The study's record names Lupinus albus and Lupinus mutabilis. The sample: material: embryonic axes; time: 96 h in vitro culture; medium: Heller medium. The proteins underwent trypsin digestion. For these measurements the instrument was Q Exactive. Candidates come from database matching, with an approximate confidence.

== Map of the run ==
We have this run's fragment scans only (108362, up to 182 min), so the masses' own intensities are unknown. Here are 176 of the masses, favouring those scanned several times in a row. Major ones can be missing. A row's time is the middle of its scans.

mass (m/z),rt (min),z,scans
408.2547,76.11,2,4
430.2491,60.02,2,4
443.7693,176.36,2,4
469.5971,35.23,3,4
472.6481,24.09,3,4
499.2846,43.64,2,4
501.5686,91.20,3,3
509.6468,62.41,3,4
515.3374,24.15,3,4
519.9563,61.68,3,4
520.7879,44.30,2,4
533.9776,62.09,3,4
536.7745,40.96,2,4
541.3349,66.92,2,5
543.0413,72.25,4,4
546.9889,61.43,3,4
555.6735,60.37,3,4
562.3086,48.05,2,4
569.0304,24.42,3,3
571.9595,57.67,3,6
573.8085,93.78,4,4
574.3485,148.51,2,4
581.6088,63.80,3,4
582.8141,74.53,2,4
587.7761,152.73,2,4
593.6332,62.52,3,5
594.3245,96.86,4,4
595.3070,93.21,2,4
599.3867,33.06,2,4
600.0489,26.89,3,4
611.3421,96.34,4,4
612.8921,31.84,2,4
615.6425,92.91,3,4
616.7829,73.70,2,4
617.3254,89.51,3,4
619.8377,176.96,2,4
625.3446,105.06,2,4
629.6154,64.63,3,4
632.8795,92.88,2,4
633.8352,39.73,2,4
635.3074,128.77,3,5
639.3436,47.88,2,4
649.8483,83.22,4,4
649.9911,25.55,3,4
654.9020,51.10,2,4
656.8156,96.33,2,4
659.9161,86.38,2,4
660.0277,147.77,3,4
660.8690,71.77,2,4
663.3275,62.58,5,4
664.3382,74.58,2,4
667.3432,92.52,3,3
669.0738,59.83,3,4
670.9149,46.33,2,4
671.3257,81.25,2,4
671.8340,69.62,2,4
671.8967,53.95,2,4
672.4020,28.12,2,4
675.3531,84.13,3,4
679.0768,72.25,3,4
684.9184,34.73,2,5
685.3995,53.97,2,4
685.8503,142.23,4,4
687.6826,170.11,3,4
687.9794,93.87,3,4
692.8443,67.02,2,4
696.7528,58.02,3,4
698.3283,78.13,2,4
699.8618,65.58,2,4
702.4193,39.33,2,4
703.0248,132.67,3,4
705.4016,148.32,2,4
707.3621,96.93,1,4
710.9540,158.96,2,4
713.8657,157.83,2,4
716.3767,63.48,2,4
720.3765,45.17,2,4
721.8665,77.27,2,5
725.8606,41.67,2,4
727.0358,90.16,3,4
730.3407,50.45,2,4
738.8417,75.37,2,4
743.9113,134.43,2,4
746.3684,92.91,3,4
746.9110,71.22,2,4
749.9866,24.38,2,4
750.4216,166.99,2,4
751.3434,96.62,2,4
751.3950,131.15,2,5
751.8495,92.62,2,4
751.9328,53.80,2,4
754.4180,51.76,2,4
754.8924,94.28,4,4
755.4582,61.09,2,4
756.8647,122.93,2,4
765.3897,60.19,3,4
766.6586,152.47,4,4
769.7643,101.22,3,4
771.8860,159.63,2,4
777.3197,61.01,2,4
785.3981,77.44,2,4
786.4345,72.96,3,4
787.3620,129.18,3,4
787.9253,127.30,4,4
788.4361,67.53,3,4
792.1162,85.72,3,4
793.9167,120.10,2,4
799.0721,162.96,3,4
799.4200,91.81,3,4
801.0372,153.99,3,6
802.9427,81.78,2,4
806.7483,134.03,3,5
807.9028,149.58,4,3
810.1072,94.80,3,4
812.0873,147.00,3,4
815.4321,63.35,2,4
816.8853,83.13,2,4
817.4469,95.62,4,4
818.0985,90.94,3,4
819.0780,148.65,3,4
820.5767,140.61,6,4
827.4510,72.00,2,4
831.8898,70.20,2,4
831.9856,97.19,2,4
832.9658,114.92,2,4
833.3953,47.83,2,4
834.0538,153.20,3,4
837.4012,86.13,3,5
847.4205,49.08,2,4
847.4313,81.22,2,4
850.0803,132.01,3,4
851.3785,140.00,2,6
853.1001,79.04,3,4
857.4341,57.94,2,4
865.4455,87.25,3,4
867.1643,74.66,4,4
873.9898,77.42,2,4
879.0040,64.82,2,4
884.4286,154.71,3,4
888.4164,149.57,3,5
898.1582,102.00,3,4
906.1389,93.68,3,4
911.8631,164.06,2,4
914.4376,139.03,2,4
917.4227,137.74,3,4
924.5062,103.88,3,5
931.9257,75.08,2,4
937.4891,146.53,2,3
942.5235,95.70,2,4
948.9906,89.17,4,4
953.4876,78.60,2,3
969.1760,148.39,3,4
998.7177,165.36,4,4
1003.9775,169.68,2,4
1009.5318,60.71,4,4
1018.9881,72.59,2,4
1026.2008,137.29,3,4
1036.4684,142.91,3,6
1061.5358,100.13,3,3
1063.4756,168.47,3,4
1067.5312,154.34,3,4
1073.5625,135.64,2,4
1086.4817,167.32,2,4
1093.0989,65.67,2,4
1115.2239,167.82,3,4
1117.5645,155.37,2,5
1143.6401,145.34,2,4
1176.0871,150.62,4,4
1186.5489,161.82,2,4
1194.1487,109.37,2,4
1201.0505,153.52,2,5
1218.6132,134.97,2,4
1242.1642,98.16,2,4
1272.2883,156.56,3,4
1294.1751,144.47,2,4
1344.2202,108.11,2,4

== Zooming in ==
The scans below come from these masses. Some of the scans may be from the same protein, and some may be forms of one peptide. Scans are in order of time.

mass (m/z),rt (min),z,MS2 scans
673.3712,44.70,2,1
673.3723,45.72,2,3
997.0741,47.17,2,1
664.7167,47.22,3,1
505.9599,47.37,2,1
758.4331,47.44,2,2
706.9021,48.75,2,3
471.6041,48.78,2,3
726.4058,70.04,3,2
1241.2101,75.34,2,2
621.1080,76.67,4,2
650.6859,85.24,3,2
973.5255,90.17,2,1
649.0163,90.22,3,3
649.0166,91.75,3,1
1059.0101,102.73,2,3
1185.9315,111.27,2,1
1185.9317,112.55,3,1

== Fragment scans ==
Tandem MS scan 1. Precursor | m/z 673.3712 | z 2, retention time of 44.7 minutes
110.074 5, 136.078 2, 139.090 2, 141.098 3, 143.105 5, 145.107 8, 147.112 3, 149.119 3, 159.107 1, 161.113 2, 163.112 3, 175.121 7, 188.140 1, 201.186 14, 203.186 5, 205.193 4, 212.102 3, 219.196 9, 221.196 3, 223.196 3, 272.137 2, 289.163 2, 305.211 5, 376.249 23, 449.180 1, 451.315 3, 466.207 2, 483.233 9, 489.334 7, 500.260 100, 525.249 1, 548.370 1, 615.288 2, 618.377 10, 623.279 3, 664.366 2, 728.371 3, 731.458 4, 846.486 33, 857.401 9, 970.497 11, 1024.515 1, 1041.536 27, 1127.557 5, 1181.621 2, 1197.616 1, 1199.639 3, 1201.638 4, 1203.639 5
Interpretation: [iTRAQ8plex]-ALEIDPNNR
Reliability: 0.99
Source protein: peptidylprolyl isomerase (LLUT_LOCUS5610, A0AAV1W5H9, Lupinus luteus)
Explained peaks:
175.12,y1
212.10,internal-PN
272.14,y2-NH3
289.16,y2
305.21,cleaved tag
376.25,b1
483.23,y4-NH3
489.33,b2
500.26,y4
615.29,y5
618.38,b3
664.37,precursor-H2O²⁺
728.37,y6
731.46,b4
846.49,b5
857.40,y7
970.50,y8

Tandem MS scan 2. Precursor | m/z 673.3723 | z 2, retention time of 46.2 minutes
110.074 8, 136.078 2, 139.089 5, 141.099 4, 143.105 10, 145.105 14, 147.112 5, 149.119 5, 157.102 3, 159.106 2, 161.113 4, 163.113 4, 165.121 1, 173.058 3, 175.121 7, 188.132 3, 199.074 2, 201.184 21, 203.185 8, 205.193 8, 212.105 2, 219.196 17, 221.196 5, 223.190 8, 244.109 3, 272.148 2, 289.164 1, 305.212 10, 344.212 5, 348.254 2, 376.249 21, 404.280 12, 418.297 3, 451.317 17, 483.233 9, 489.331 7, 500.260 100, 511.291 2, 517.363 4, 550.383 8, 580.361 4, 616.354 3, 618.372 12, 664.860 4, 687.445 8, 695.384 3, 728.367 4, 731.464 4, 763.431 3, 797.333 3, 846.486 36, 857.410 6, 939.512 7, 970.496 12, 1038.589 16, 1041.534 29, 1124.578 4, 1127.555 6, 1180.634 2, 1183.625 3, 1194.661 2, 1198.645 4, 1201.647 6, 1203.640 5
Same precursor as scan 1, but 2 min later. Shared peaks include scan 1's b4, b5, y1, y2, y4, y6, y7 and y8.
Interpretation: [iTRAQ8plex]-ALEIDPNNR
Reliability: 0.99
Source protein: peptidylprolyl isomerase (LLUT_LOCUS5610, A0AAV1W5H9, Lupinus luteus)
Explained peaks:
175.12,y1
212.11,internal-PN
289.16,y2
305.21,cleaved tag
348.25,a1
376.25,b1
483.23,y4-NH3
489.33,b2
500.26,y4
618.37,b3
664.86,precursor-NH3²⁺
728.37,y6
731.46,b4
846.49,b5
857.41,y7
970.50,y8

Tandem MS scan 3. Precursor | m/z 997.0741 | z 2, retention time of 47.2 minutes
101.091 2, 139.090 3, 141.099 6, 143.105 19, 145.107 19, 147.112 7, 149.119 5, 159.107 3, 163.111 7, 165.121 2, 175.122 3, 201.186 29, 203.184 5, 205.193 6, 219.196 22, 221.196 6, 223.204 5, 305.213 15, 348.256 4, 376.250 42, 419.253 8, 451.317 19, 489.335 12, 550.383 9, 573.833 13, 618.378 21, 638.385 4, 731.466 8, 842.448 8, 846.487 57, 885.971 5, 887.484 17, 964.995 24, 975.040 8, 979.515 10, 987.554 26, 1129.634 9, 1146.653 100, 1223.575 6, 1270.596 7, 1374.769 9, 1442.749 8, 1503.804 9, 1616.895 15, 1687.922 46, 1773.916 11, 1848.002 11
Interpretation: [iTRAQ8plex]-ALEIDPNNRDVK[iTRAQ8plex] picked at isotope +1
Reliability: 0.99
Source protein: peptidylprolyl isomerase (LLUT_LOCUS5610, A0AAV1W5H9, Lupinus luteus)
Explained peaks:
305.21,cleaved tag
348.26,a1
376.25,b1
451.32,y1
489.34,b2
550.38,y2
573.83,y7²⁺
618.38,b3
731.47,b4
846.49,b5
987.55,precursor-H2O²⁺
1129.63,y7-NH3
1146.65,y7
1374.77,y9
1442.75,b10
1503.80,y10
1616.90,y11

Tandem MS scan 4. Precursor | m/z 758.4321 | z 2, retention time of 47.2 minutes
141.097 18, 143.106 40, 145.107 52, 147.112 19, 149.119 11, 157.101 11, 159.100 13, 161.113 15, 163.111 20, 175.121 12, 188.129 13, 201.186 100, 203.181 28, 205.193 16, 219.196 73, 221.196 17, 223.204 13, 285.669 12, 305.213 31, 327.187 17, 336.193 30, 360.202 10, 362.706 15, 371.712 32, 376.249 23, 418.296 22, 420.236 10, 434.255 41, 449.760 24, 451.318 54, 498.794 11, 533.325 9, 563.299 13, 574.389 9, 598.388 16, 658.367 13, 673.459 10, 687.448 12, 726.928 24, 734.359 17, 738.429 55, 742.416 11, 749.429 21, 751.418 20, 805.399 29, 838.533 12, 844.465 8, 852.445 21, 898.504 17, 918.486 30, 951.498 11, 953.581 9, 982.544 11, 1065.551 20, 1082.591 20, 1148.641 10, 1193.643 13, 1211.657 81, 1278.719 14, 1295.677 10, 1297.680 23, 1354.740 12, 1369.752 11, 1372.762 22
Interpretation: [iTRAQ8plex]-EEGNALFK[iTRAQ8plex]
Reliability: 0.99
Source protein: peptidylprolyl isomerase (LLUT_LOCUS5610, A0AAV1W5H9, Lupinus luteus)
Explained peaks:
305.21,cleaved tag
434.26,b1
451.32,y1
563.30,b2
598.39,y2
734.36,b4
749.43,precursor-H2O²⁺
805.40,b5
918.49,b6
953.58,y6
1065.55,b7

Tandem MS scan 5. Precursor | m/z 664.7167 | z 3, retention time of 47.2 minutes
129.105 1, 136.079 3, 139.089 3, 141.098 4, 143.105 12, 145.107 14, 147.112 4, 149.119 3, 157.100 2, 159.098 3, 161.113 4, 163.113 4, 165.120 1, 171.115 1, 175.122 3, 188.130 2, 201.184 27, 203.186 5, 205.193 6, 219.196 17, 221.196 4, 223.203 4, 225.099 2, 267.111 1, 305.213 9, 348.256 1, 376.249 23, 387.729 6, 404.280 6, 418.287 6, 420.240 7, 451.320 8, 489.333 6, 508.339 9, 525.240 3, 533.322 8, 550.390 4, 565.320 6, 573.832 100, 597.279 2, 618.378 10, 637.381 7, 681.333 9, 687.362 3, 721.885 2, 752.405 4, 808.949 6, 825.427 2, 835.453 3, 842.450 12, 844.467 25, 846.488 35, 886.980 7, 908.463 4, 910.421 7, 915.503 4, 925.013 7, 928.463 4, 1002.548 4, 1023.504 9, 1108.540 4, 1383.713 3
Against scan 2, this peptide measures about 646.40 Da heavier. The peaks in common include scan 2's b1, b2, b3 and b5.
Interpretation: [iTRAQ8plex]-ALEIDPNNRDVK[iTRAQ8plex]
Reliability: 0.99
Source protein: peptidylprolyl isomerase (LLUT_LOCUS5610, A0AAV1W5H9, Lupinus luteus)
Explained peaks:
305.21,cleaved tag
348.26,a1
376.25,b1
451.32,y1
489.33,b2
550.39,y2
565.32,y7-NH3²⁺
573.83,y7²⁺
597.28,internal-PNNRD
618.38,b3
721.89,b10²⁺
752.41,y10²⁺
808.95,y11²⁺
846.49,b5

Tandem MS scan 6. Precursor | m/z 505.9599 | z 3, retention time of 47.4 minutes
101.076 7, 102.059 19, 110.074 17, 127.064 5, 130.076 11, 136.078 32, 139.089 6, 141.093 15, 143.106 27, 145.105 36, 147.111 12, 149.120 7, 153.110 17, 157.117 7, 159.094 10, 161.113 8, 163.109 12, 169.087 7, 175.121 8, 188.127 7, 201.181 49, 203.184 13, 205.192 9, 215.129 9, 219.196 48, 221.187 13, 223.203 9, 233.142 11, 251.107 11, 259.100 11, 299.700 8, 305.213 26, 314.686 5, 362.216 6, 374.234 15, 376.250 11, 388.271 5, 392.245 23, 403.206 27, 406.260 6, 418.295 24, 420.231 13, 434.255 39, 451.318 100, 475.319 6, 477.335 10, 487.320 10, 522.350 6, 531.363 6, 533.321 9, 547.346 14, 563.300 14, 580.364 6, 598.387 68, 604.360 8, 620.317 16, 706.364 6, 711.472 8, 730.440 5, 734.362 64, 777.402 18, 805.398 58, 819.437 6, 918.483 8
The same neutral mass as scan 4, in a different charge state and at about the same time. Recurring here: that scan's b1, b2, b4, b5, b6, y1 and y2.
Interpretation: [iTRAQ8plex]-EEGNALFK[iTRAQ8plex]
Reliability: 0.99
Source protein: peptidylprolyl isomerase (LLUT_LOCUS5610, A0AAV1W5H9, Lupinus luteus)
Explained peaks:
299.70,y2²⁺
305.21,cleaved tag
406.26,a1
434.26,b1
451.32,y1
563.30,b2
598.39,y2
620.32,b3
706.36,a4
711.47,y3
734.36,b4
777.40,a5
805.40,b5
918.48,b6

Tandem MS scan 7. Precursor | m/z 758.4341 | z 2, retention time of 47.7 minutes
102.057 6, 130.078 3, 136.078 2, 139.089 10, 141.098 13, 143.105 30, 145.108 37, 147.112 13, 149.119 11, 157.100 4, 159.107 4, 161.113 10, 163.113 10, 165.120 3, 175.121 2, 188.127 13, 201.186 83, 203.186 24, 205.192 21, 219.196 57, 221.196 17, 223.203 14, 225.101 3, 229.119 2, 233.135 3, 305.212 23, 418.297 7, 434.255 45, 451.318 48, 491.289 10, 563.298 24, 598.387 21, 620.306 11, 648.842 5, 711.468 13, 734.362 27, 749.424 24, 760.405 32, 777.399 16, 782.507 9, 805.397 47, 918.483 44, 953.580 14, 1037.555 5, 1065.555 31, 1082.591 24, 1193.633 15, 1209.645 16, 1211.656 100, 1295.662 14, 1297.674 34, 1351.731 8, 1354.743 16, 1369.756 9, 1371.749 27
Same precursor as scan 4. Recurring here: scan 4's b2, b4, b5, b6, b7, y1, y2 and y6.
Interpretation: [iTRAQ8plex]-EEGNALFK[iTRAQ8plex]
Reliability: 0.99
Source protein: peptidylprolyl isomerase (LLUT_LOCUS5610, A0AAV1W5H9, Lupinus luteus)
Explained peaks:
305.21,cleaved tag
434.26,b1
451.32,y1
563.30,b2
598.39,y2
711.47,y3
734.36,b4
749.42,precursor-H2O²⁺
777.40,a5
782.51,y4
805.40,b5
918.48,b6
953.58,y6
1037.56,a7
1065.56,b7

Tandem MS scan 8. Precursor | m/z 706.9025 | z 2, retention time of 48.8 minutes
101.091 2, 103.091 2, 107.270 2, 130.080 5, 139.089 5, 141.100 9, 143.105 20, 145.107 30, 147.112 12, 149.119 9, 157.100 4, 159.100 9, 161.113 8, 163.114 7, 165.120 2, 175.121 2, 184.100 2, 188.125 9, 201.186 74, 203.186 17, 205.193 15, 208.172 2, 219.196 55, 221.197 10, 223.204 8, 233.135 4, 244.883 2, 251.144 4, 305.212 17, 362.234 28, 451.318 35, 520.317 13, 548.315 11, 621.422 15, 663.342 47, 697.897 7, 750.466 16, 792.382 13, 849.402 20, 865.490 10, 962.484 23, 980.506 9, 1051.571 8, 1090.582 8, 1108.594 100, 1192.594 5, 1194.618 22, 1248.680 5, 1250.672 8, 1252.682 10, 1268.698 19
Interpretation: [iTRAQ8plex]-GWDEGIK[iTRAQ8plex]
Reliability: 0.99
Source protein: peptidylprolyl isomerase (LLUT_LOCUS5610, A0AAV1W5H9, Lupinus luteus)
Explained peaks:
305.21,cleaved tag
362.23,b1
451.32,y1
520.32,a2
548.32,b2
621.42,y3
663.34,b3
697.90,precursor-H2O²⁺
750.47,y4
792.38,b4
849.40,b5
865.49,y5
962.48,b6
1051.57,y6

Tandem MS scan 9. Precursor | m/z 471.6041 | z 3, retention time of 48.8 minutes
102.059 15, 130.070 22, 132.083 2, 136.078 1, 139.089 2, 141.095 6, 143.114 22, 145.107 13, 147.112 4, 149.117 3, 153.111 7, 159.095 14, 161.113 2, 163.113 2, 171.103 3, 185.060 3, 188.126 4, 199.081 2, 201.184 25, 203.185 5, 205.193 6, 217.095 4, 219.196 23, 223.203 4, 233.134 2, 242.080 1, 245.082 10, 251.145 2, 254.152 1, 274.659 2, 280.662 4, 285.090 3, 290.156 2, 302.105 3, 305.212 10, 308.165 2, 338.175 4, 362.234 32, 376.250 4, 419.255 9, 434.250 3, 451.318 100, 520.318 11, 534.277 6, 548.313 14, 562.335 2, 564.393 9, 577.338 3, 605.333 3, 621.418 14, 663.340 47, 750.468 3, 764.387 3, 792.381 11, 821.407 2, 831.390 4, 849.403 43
Same neutral mass as scan 8, at another charge and at about the same time. The peaks in common include that scan's b1, b2, b3, b4, b5, y1, y3 and y4.
Interpretation: [iTRAQ8plex]-GWDEGIK[iTRAQ8plex]
Reliability: 0.99
Source protein: peptidylprolyl isomerase (LLUT_LOCUS5610, A0AAV1W5H9, Lupinus luteus)
Explained peaks:
305.21,cleaved tag
362.23,b1
451.32,y1
520.32,a2
548.31,b2
621.42,y3
663.34,b3
750.47,y4
764.39,a4
792.38,b4
821.41,a5
831.39,b5-H2O
849.40,b5

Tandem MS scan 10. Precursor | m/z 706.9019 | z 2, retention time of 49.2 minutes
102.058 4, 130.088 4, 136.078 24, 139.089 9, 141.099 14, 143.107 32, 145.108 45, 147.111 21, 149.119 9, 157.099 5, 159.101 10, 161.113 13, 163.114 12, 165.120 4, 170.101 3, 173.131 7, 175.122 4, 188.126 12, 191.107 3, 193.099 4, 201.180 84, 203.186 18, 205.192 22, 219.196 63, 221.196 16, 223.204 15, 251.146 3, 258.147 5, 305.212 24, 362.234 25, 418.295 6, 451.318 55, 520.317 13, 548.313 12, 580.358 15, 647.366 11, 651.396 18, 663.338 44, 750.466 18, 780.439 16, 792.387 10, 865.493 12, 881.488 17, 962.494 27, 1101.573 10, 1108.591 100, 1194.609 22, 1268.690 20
Same precursor as scan 8. The peaks in common include that scan's b1, b2, b3, b4, b6, y1, y4 and y5.
Interpretation: [iTRAQ8plex]-GWDEGIK[iTRAQ8plex]
Reliability: 0.95
Source protein: peptidylprolyl isomerase (LLUT_LOCUS5610, A0AAV1W5H9, Lupinus luteus)
Explained peaks:
305.21,cleaved tag
362.23,b1
451.32,y1
520.32,a2
548.31,b2
663.34,b3
750.47,y4
792.39,b4
865.49,y5
962.49,b6

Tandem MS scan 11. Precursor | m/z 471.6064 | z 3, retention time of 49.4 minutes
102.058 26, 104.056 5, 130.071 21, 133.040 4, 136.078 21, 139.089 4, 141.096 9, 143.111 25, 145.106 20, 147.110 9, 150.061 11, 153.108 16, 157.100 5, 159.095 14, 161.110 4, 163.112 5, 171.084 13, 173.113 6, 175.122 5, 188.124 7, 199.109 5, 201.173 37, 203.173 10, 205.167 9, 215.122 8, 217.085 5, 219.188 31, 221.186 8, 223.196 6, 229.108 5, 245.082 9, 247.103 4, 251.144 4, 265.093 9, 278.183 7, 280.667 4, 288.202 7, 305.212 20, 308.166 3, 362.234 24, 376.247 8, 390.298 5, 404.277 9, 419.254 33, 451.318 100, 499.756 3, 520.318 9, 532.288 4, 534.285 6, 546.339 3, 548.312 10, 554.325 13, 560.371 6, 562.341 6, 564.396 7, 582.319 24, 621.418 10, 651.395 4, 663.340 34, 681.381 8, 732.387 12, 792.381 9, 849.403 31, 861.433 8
The same precursor as scan 9. Recurring here: that scan's b1, b2, b3, b4, b5, y1 and y3.
Interpretation: [iTRAQ8plex]-GWDEGIK[iTRAQ8plex]
Reliability: 0.99
Source protein: peptidylprolyl isomerase (LLUT_LOCUS5610, A0AAV1W5H9, Lupinus luteus)
Explained peaks:
305.21,cleaved tag
362.23,b1
451.32,y1
520.32,a2
548.31,b2
564.40,y2
621.42,y3
663.34,b3
792.38,b4
849.40,b5

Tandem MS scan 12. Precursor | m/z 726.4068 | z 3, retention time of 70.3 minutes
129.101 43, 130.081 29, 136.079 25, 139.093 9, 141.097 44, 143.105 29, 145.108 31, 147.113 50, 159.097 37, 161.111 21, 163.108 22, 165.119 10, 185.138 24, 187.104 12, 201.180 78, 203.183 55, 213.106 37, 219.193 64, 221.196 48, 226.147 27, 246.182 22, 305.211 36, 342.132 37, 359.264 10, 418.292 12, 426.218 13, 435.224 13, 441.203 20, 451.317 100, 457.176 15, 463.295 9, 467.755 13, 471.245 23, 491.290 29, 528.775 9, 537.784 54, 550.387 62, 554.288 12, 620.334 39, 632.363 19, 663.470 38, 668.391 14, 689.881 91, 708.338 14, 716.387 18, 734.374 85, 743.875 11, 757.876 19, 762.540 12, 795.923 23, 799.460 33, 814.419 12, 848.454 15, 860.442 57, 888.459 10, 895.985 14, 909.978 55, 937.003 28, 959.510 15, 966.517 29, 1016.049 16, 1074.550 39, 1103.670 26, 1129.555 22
Interpretation: WENPK[iTRAQ8plex]DPDEVLVK[iTRAQ8plex]
Reliability: 0.99
Source protein: a variant or close relative of peptidylprolyl isomerase (LLUT_LOCUS5610, A0AAV1W5H9, Lupinus luteus)
Explained peaks:
305.21,cleaved tag
342.13,internal-PDE
451.32,y1
528.78,b6-H2O²⁺
537.78,b6²⁺
550.39,y2
663.47,y3
708.34,b9²⁺
757.88,b10²⁺
762.54,y4
814.42,b11²⁺
959.51,b5
1074.55,b6
1103.67,y7

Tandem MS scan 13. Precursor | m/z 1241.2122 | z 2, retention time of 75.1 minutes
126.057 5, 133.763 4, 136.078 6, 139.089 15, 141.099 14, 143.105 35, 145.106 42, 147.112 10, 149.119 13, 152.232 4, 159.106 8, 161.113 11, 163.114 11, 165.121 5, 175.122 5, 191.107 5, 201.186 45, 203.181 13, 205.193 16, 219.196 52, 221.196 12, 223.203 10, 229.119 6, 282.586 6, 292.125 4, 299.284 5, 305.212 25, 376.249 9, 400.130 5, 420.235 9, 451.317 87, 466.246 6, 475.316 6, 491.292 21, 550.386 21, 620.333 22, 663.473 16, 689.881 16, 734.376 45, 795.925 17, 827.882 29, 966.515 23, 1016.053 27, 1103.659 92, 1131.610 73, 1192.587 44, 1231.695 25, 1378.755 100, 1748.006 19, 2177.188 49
Against scan 12, the neutral mass is about 304.21 Da heavier. Shared peaks include that scan's y1, y2, y3 and y7. Shifted by that mass, divided by the ion's charge: that scan's b6 to 1378.76, b6²⁺ to 689.88, b11²⁺ to 966.52.
Interpretation: [iTRAQ8plex]-WENPK[iTRAQ8plex]DPDEVLVK[iTRAQ8plex]
Reliability: 0.99
Source protein: a variant or close relative of peptidylprolyl isomerase (LLUT_LOCUS5610, A0AAV1W5H9, Lupinus luteus)
Explained peaks:
229.12,internal-EV
305.21,cleaved tag
451.32,y1
491.29,b1
550.39,y2
620.33,b2
663.47,y3
689.88,b6²⁺
734.38,b3
795.93,b8²⁺
966.52,b11²⁺
1016.05,b12²⁺
1103.66,y7
1378.76,b6

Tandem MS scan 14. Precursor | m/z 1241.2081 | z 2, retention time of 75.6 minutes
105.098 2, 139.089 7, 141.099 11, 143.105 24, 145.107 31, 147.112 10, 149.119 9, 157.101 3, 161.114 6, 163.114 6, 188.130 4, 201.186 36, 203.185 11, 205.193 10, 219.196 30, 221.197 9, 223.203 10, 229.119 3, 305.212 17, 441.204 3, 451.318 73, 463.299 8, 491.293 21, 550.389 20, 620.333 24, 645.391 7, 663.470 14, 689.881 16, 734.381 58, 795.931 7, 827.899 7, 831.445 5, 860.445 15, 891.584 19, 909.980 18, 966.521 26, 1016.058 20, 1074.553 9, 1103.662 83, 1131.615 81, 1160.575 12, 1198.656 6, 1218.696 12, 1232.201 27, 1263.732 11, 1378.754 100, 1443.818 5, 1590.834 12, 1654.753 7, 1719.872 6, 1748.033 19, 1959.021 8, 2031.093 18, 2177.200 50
The same precursor as scan 13. Shared peaks include scan 13's b6²⁺, b8²⁺, b11²⁺, b12²⁺, y1, y2, y3 and y7.
Interpretation: [iTRAQ8plex]-WENPK[iTRAQ8plex]DPDEVLVK[iTRAQ8plex]
Reliability: 0.99
Source protein: a variant or close relative of peptidylprolyl isomerase (LLUT_LOCUS5610, A0AAV1W5H9, Lupinus luteus)
Explained peaks:
229.12,internal-EV
305.21,cleaved tag
451.32,y1
463.30,a1
491.29,b1
550.39,y2
620.33,b2
645.39,internal-PK[iTRAQ8plex]D
663.47,y3
689.88,b6²⁺
734.38,b3
795.93,b8²⁺
831.45,b4
860.45,b9²⁺
891.58,y5
909.98,b10²⁺
966.52,b11²⁺
1016.06,b12²⁺
1103.66,y7
1218.70,y8
1232.20,precursor-H2O²⁺
1263.73,b5
1378.75,b6
1590.83,b8
1719.87,b9
1748.03,y10
2031.09,b12

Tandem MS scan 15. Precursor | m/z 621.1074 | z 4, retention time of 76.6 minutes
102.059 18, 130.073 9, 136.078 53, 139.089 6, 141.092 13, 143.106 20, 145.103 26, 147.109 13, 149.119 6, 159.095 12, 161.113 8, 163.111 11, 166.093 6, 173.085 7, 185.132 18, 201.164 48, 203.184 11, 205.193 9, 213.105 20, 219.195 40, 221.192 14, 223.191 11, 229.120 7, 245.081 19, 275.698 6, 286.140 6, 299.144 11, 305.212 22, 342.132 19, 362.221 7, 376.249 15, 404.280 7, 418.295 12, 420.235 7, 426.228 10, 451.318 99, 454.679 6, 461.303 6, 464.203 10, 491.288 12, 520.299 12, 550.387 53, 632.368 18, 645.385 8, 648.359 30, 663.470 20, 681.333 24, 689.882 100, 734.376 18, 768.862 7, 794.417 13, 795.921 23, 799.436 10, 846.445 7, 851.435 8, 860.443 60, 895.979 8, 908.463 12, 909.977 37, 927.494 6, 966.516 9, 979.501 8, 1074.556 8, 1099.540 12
Same neutral mass as scan 14, at another charge. Shared peaks include scan 14's b6²⁺, b8²⁺, b9²⁺, b10²⁺, b11²⁺, y1, y2 and y3.
Interpretation: [iTRAQ8plex]-WENPK[iTRAQ8plex]DPDEVLVK[iTRAQ8plex]
Reliability: 0.99
Source protein: a variant or close relative of peptidylprolyl isomerase (LLUT_LOCUS5610, A0AAV1W5H9, Lupinus luteus)
Explained peaks:
275.70,y2²⁺
305.21,cleaved tag
342.13,internal-PDE
451.32,y1
491.29,b1
550.39,y2
632.37,b5²⁺
645.39,internal-PK[iTRAQ8plex]D
663.47,y3
689.88,b6²⁺
734.38,b3
795.92,b8²⁺
851.44,b9-H2O²⁺
860.44,b9²⁺
909.98,b10²⁺
966.52,b11²⁺

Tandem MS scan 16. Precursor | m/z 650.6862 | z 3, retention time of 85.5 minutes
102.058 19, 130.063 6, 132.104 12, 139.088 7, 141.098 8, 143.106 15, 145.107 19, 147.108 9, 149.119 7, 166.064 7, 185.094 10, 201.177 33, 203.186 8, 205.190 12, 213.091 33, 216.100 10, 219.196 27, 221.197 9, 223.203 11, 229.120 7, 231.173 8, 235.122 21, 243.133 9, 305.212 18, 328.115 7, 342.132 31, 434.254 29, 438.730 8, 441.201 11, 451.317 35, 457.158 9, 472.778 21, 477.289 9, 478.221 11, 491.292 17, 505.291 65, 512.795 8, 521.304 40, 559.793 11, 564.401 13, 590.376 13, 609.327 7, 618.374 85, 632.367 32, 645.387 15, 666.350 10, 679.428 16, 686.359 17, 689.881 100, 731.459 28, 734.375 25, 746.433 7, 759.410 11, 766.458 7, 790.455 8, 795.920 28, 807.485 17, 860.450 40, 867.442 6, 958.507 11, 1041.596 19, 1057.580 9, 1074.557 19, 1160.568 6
Against scan 15, the neutral mass is about 531.36 Da lighter. The peaks in common include that scan's b1, b3, b5²⁺, b6²⁺, b8²⁺ and b9²⁺. Shifted by that mass: that scan's y3 to 132.10 (y1 here).
Interpretation: [iTRAQ8plex]-WENPK[iTRAQ8plex]DPDEVL
Reliability: 0.99
Source protein: peptidylprolyl isomerase (LLUT_LOCUS5610, A0AAV1W5H9, Lupinus luteus)
Explained peaks:
132.10,y1
231.17,y2
305.21,cleaved tag
328.12,internal-DPD
342.13,internal-PDE
441.20,internal-PDEV
457.16,internal-DPDE
491.29,b1
632.37,b5²⁺
645.39,internal-PK[iTRAQ8plex]D
689.88,b6²⁺
734.38,b3
795.92,b8²⁺
860.45,b9²⁺

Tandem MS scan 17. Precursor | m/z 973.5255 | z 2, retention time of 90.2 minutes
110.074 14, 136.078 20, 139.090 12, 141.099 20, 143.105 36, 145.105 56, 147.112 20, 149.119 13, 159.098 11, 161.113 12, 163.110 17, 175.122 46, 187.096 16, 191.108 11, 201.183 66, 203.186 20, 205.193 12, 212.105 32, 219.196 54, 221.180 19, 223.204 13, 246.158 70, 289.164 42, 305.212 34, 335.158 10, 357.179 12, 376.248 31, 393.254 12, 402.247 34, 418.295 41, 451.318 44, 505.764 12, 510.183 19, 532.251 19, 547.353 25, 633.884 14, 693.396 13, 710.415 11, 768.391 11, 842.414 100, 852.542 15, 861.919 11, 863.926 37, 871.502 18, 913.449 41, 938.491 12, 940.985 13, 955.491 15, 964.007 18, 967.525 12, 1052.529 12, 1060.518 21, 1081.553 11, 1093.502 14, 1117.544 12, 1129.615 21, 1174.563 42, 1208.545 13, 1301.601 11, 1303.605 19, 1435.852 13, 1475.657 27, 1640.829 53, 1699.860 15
Interpretation: [iTRAQ8plex]-K[iTRAQ8plex]DLIIEDC[Methylthio]DAR picked at isotope +1
Reliability: 0.45
Other possibilities: none of these (0.55)
Source protein: Putative adenylate cyclase-associated CAP, C-CAP/cofactor C-like domain-containing protein (Lalb_Chr08g0246641, A0A6A4Q5Q8, Lupinus albus), if the peptide is right
Explained peaks:
175.12,y1
246.16,y2
305.21,cleaved tag
510.18,y4
852.54,b2
964.01,precursor-H2O²⁺
1093.50,y9
1208.55,y10
1435.85,b7
1699.86,b9

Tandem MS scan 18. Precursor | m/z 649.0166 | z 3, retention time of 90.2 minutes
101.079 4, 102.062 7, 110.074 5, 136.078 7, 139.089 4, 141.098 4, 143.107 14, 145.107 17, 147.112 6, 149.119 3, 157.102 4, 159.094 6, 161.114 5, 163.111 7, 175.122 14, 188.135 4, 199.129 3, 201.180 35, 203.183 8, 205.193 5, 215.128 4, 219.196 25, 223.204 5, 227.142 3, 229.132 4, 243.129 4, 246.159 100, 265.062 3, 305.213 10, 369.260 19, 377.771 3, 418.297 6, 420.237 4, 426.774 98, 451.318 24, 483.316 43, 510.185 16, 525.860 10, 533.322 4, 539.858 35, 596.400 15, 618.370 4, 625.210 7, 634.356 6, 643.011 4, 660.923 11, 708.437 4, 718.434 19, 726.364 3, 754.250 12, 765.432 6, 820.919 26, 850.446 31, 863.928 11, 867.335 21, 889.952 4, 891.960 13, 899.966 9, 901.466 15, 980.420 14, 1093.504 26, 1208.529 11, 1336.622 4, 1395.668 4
Interpretation: [iTRAQ8plex]-K[iTRAQ8plex]DLIIEDC[Methylthio]DAR
Reliability: 0.99
Source protein: Putative adenylate cyclase-associated CAP, C-CAP/cofactor C-like domain-containing protein (Lalb_Chr08g0246641, A0A6A4Q5Q8, Lupinus albus)
Explained peaks:
175.12,y1
229.13,y2-NH3
246.16,y2
305.21,cleaved tag
369.26,b1²⁺
426.77,b2²⁺
483.32,b3²⁺
510.19,y4
539.86,b4²⁺
596.40,b5²⁺
625.21,y5
643.01,precursor-H2O³⁺
660.92,b6²⁺
718.43,b7²⁺
754.25,y6
850.45,b9²⁺
867.34,y7
980.42,y8
1093.50,y9
1208.53,y10

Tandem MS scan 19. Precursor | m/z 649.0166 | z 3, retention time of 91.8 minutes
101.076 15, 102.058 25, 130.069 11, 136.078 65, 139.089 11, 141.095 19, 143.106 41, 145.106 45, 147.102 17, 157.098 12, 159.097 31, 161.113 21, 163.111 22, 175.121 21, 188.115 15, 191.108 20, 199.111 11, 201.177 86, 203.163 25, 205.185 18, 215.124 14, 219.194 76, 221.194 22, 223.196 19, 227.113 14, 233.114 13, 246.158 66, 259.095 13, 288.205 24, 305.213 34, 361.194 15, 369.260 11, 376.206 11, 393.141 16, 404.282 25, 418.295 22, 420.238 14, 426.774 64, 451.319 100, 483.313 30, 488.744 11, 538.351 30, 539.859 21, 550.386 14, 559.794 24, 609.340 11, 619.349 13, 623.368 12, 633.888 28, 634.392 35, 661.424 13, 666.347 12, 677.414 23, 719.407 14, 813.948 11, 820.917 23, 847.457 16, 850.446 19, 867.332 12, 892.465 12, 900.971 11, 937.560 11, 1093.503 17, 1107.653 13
The same precursor as scan 18, but 2 min later. Shared peaks include that scan's b2²⁺, b3²⁺, b4²⁺, b9²⁺, y1, y2, y7 and y9.
Interpretation: [iTRAQ8plex]-K[iTRAQ8plex]DLIIEDC[Methylthio]DAR
Reliability: 0.99
Source protein: Putative adenylate cyclase-associated CAP, C-CAP/cofactor C-like domain-containing protein (Lalb_Chr08g0246641, A0A6A4Q5Q8, Lupinus albus)
Explained peaks:
175.12,y1
246.16,y2
305.21,cleaved tag
369.26,b1²⁺
426.77,b2²⁺
483.31,b3²⁺
539.86,b4²⁺
850.45,b9²⁺
867.33,y7
1093.50,y9

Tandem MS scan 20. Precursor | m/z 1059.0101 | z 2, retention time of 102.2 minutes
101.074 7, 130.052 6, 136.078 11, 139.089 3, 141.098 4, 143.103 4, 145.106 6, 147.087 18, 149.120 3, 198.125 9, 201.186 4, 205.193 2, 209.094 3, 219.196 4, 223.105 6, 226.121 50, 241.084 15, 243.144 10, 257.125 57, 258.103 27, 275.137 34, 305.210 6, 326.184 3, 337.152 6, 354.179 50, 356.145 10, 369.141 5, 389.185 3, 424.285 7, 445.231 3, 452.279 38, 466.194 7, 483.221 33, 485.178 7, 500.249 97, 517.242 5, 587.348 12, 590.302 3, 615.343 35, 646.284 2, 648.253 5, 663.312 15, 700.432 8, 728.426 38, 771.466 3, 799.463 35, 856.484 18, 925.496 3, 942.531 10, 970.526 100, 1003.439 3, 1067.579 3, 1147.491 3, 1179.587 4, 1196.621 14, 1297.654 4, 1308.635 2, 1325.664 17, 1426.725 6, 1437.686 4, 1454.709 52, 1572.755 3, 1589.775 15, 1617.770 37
Interpretation: not identified

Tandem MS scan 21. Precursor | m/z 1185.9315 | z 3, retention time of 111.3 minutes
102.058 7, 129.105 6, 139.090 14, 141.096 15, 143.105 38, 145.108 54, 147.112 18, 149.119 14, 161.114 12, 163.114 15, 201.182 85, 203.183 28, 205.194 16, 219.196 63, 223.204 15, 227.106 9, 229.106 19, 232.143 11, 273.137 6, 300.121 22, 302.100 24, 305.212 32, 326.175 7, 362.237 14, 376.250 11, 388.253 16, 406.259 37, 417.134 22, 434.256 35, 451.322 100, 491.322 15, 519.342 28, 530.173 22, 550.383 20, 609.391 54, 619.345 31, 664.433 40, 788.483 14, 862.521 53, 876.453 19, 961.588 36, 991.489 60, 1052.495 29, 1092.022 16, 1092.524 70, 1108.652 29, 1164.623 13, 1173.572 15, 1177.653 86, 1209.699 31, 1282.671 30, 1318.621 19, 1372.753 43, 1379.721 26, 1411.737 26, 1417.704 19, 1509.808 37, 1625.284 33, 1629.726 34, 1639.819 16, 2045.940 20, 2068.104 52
Interpretation: [iTRAQ8plex]-EGQGWDNPEVGDEVEVHYTGTLLDGTK[iTRAQ8plex] picked at isotope +2
Reliability: 0.80
Other possibilities: [iTRAQ8plex]-EGQGWDN[Deamidated]PEVGDEVEVHYTGTLLDGTK[iTRAQ8plex] picked at isotope +1 (0.05)
A deamidated peptide is hard to tell from a heavier isotope of the unmodified one.
Source protein: peptidylprolyl isomerase (LLUT_LOCUS5610, A0AAV1W5H9, Lupinus luteus)
Explained peaks (top candidate):
302.10,internal-GDE
305.21,cleaved tag
406.26,a1
434.26,b1
451.32,y1
609.39,y3
619.35,b3
1108.65,y8
1209.70,y9
1372.75,y10
1509.81,y11

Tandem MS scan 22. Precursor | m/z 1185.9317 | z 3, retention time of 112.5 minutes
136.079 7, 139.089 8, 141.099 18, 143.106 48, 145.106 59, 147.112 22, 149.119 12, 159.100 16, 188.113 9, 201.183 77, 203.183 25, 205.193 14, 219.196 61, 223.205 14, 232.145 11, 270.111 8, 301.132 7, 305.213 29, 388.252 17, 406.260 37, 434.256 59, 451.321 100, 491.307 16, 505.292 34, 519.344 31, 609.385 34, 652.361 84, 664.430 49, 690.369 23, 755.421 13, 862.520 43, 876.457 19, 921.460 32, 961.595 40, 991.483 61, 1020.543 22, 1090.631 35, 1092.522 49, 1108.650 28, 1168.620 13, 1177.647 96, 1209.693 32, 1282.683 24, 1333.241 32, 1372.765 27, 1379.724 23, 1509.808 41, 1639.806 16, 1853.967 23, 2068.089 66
Interpretation: [iTRAQ8plex]-EGQGWDNPEVGDEVEVHYTGTLLDGTK[iTRAQ8plex] picked at isotope +2
Reliability: 0.85
Other possibilities: [iTRAQ8plex]-EGQGWDN[Deamidated]PEVGDEVEVHYTGTLLDGTK[iTRAQ8plex] picked at isotope +1 (0.05)
A deamidated peptide is hard to tell from a heavier isotope of the unmodified one.
Source protein: peptidylprolyl isomerase (LLUT_LOCUS5610, A0AAV1W5H9, Lupinus luteus)
Explained peaks (top candidate):
305.21,cleaved tag
406.26,a1
434.26,b1
451.32,y1
609.39,y3
755.42,y11²⁺
1090.63,y8-H2O
1108.65,y8
1209.69,y9
1372.77,y10
1509.81,y11

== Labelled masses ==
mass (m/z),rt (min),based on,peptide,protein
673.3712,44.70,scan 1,[iTRAQ8plex]-ALEIDPNNR,peptidylprolyl isomerase (A0AAV1W5H9)
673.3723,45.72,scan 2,[iTRAQ8plex]-ALEIDPNNR,peptidylprolyl isomerase (A0AAV1W5H9)
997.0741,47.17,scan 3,[iTRAQ8plex]-ALEIDPNNRDVK[iTRAQ8plex] picked at isotope +1,peptidylprolyl isomerase (A0AAV1W5H9)
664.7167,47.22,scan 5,[iTRAQ8plex]-ALEIDPNNRDVK[iTRAQ8plex],peptidylprolyl isomerase (A0AAV1W5H9)
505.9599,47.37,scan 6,[iTRAQ8plex]-EEGNALFK[iTRAQ8plex],peptidylprolyl isomerase (A0AAV1W5H9)
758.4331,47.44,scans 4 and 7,[iTRAQ8plex]-EEGNALFK[iTRAQ8plex],peptidylprolyl isomerase (A0AAV1W5H9)
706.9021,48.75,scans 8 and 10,[iTRAQ8plex]-GWDEGIK[iTRAQ8plex],peptidylprolyl isomerase (A0AAV1W5H9)
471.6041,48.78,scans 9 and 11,[iTRAQ8plex]-GWDEGIK[iTRAQ8plex],peptidylprolyl isomerase (A0AAV1W5H9)
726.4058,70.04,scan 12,WENPK[iTRAQ8plex]DPDEVLVK[iTRAQ8plex],a variant or close relative of peptidylprolyl isomerase (A0AAV1W5H9)
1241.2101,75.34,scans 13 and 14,[iTRAQ8plex]-WENPK[iTRAQ8plex]DPDEVLVK[iTRAQ8plex],a variant or close relative of peptidylprolyl isomerase (A0AAV1W5H9)
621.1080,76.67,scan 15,[iTRAQ8plex]-WENPK[iTRAQ8plex]DPDEVLVK[iTRAQ8plex],a variant or close relative of peptidylprolyl isomerase (A0AAV1W5H9)
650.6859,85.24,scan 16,[iTRAQ8plex]-WENPK[iTRAQ8plex]DPDEVL,peptidylprolyl isomerase (A0AAV1W5H9)
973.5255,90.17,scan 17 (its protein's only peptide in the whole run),[iTRAQ8plex]-K[iTRAQ8plex]DLIIEDC[Methylthio]DAR picked at isotope +1 (only a guess),"Putative adenylate cyclase-associated CAP, C-CAP/cofactor C-like domain-containing protein (A0A6A4Q5Q8), if the peptide is right (rests on one peptide)"
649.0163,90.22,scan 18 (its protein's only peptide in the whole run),[iTRAQ8plex]-K[iTRAQ8plex]DLIIEDC[Methylthio]DAR,"Putative adenylate cyclase-associated CAP, C-CAP/cofactor C-like domain-containing protein (A0A6A4Q5Q8) (rests on one peptide)"
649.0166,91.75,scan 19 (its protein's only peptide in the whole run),[iTRAQ8plex]-K[iTRAQ8plex]DLIIEDC[Methylthio]DAR,"Putative adenylate cyclase-associated CAP, C-CAP/cofactor C-like domain-containing protein (A0A6A4Q5Q8) (rests on one peptide)"
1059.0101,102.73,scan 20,no label,-
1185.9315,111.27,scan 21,[iTRAQ8plex]-EGQGWDNPEVGDEVEVHYTGTLLDGTK[iTRAQ8plex] picked at isotope +2 (uncertain),peptidylprolyl isomerase (A0AAV1W5H9)
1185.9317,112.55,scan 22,[iTRAQ8plex]-EGQGWDNPEVGDEVEVHYTGTLLDGTK[iTRAQ8plex] picked at isotope +2,peptidylprolyl isomerase (A0AAV1W5H9)

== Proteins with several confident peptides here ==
- Scans 1, 2, 3, 4, 5, 6, 7, 8, 9, 10, 11, 12, 13, 14, 15, 16, 21 and 22: 7 peptides of peptidylprolyl isomerase (LLUT_LOCUS5610, A0AAV1W5H9, Lupinus luteus) or of its close relatives.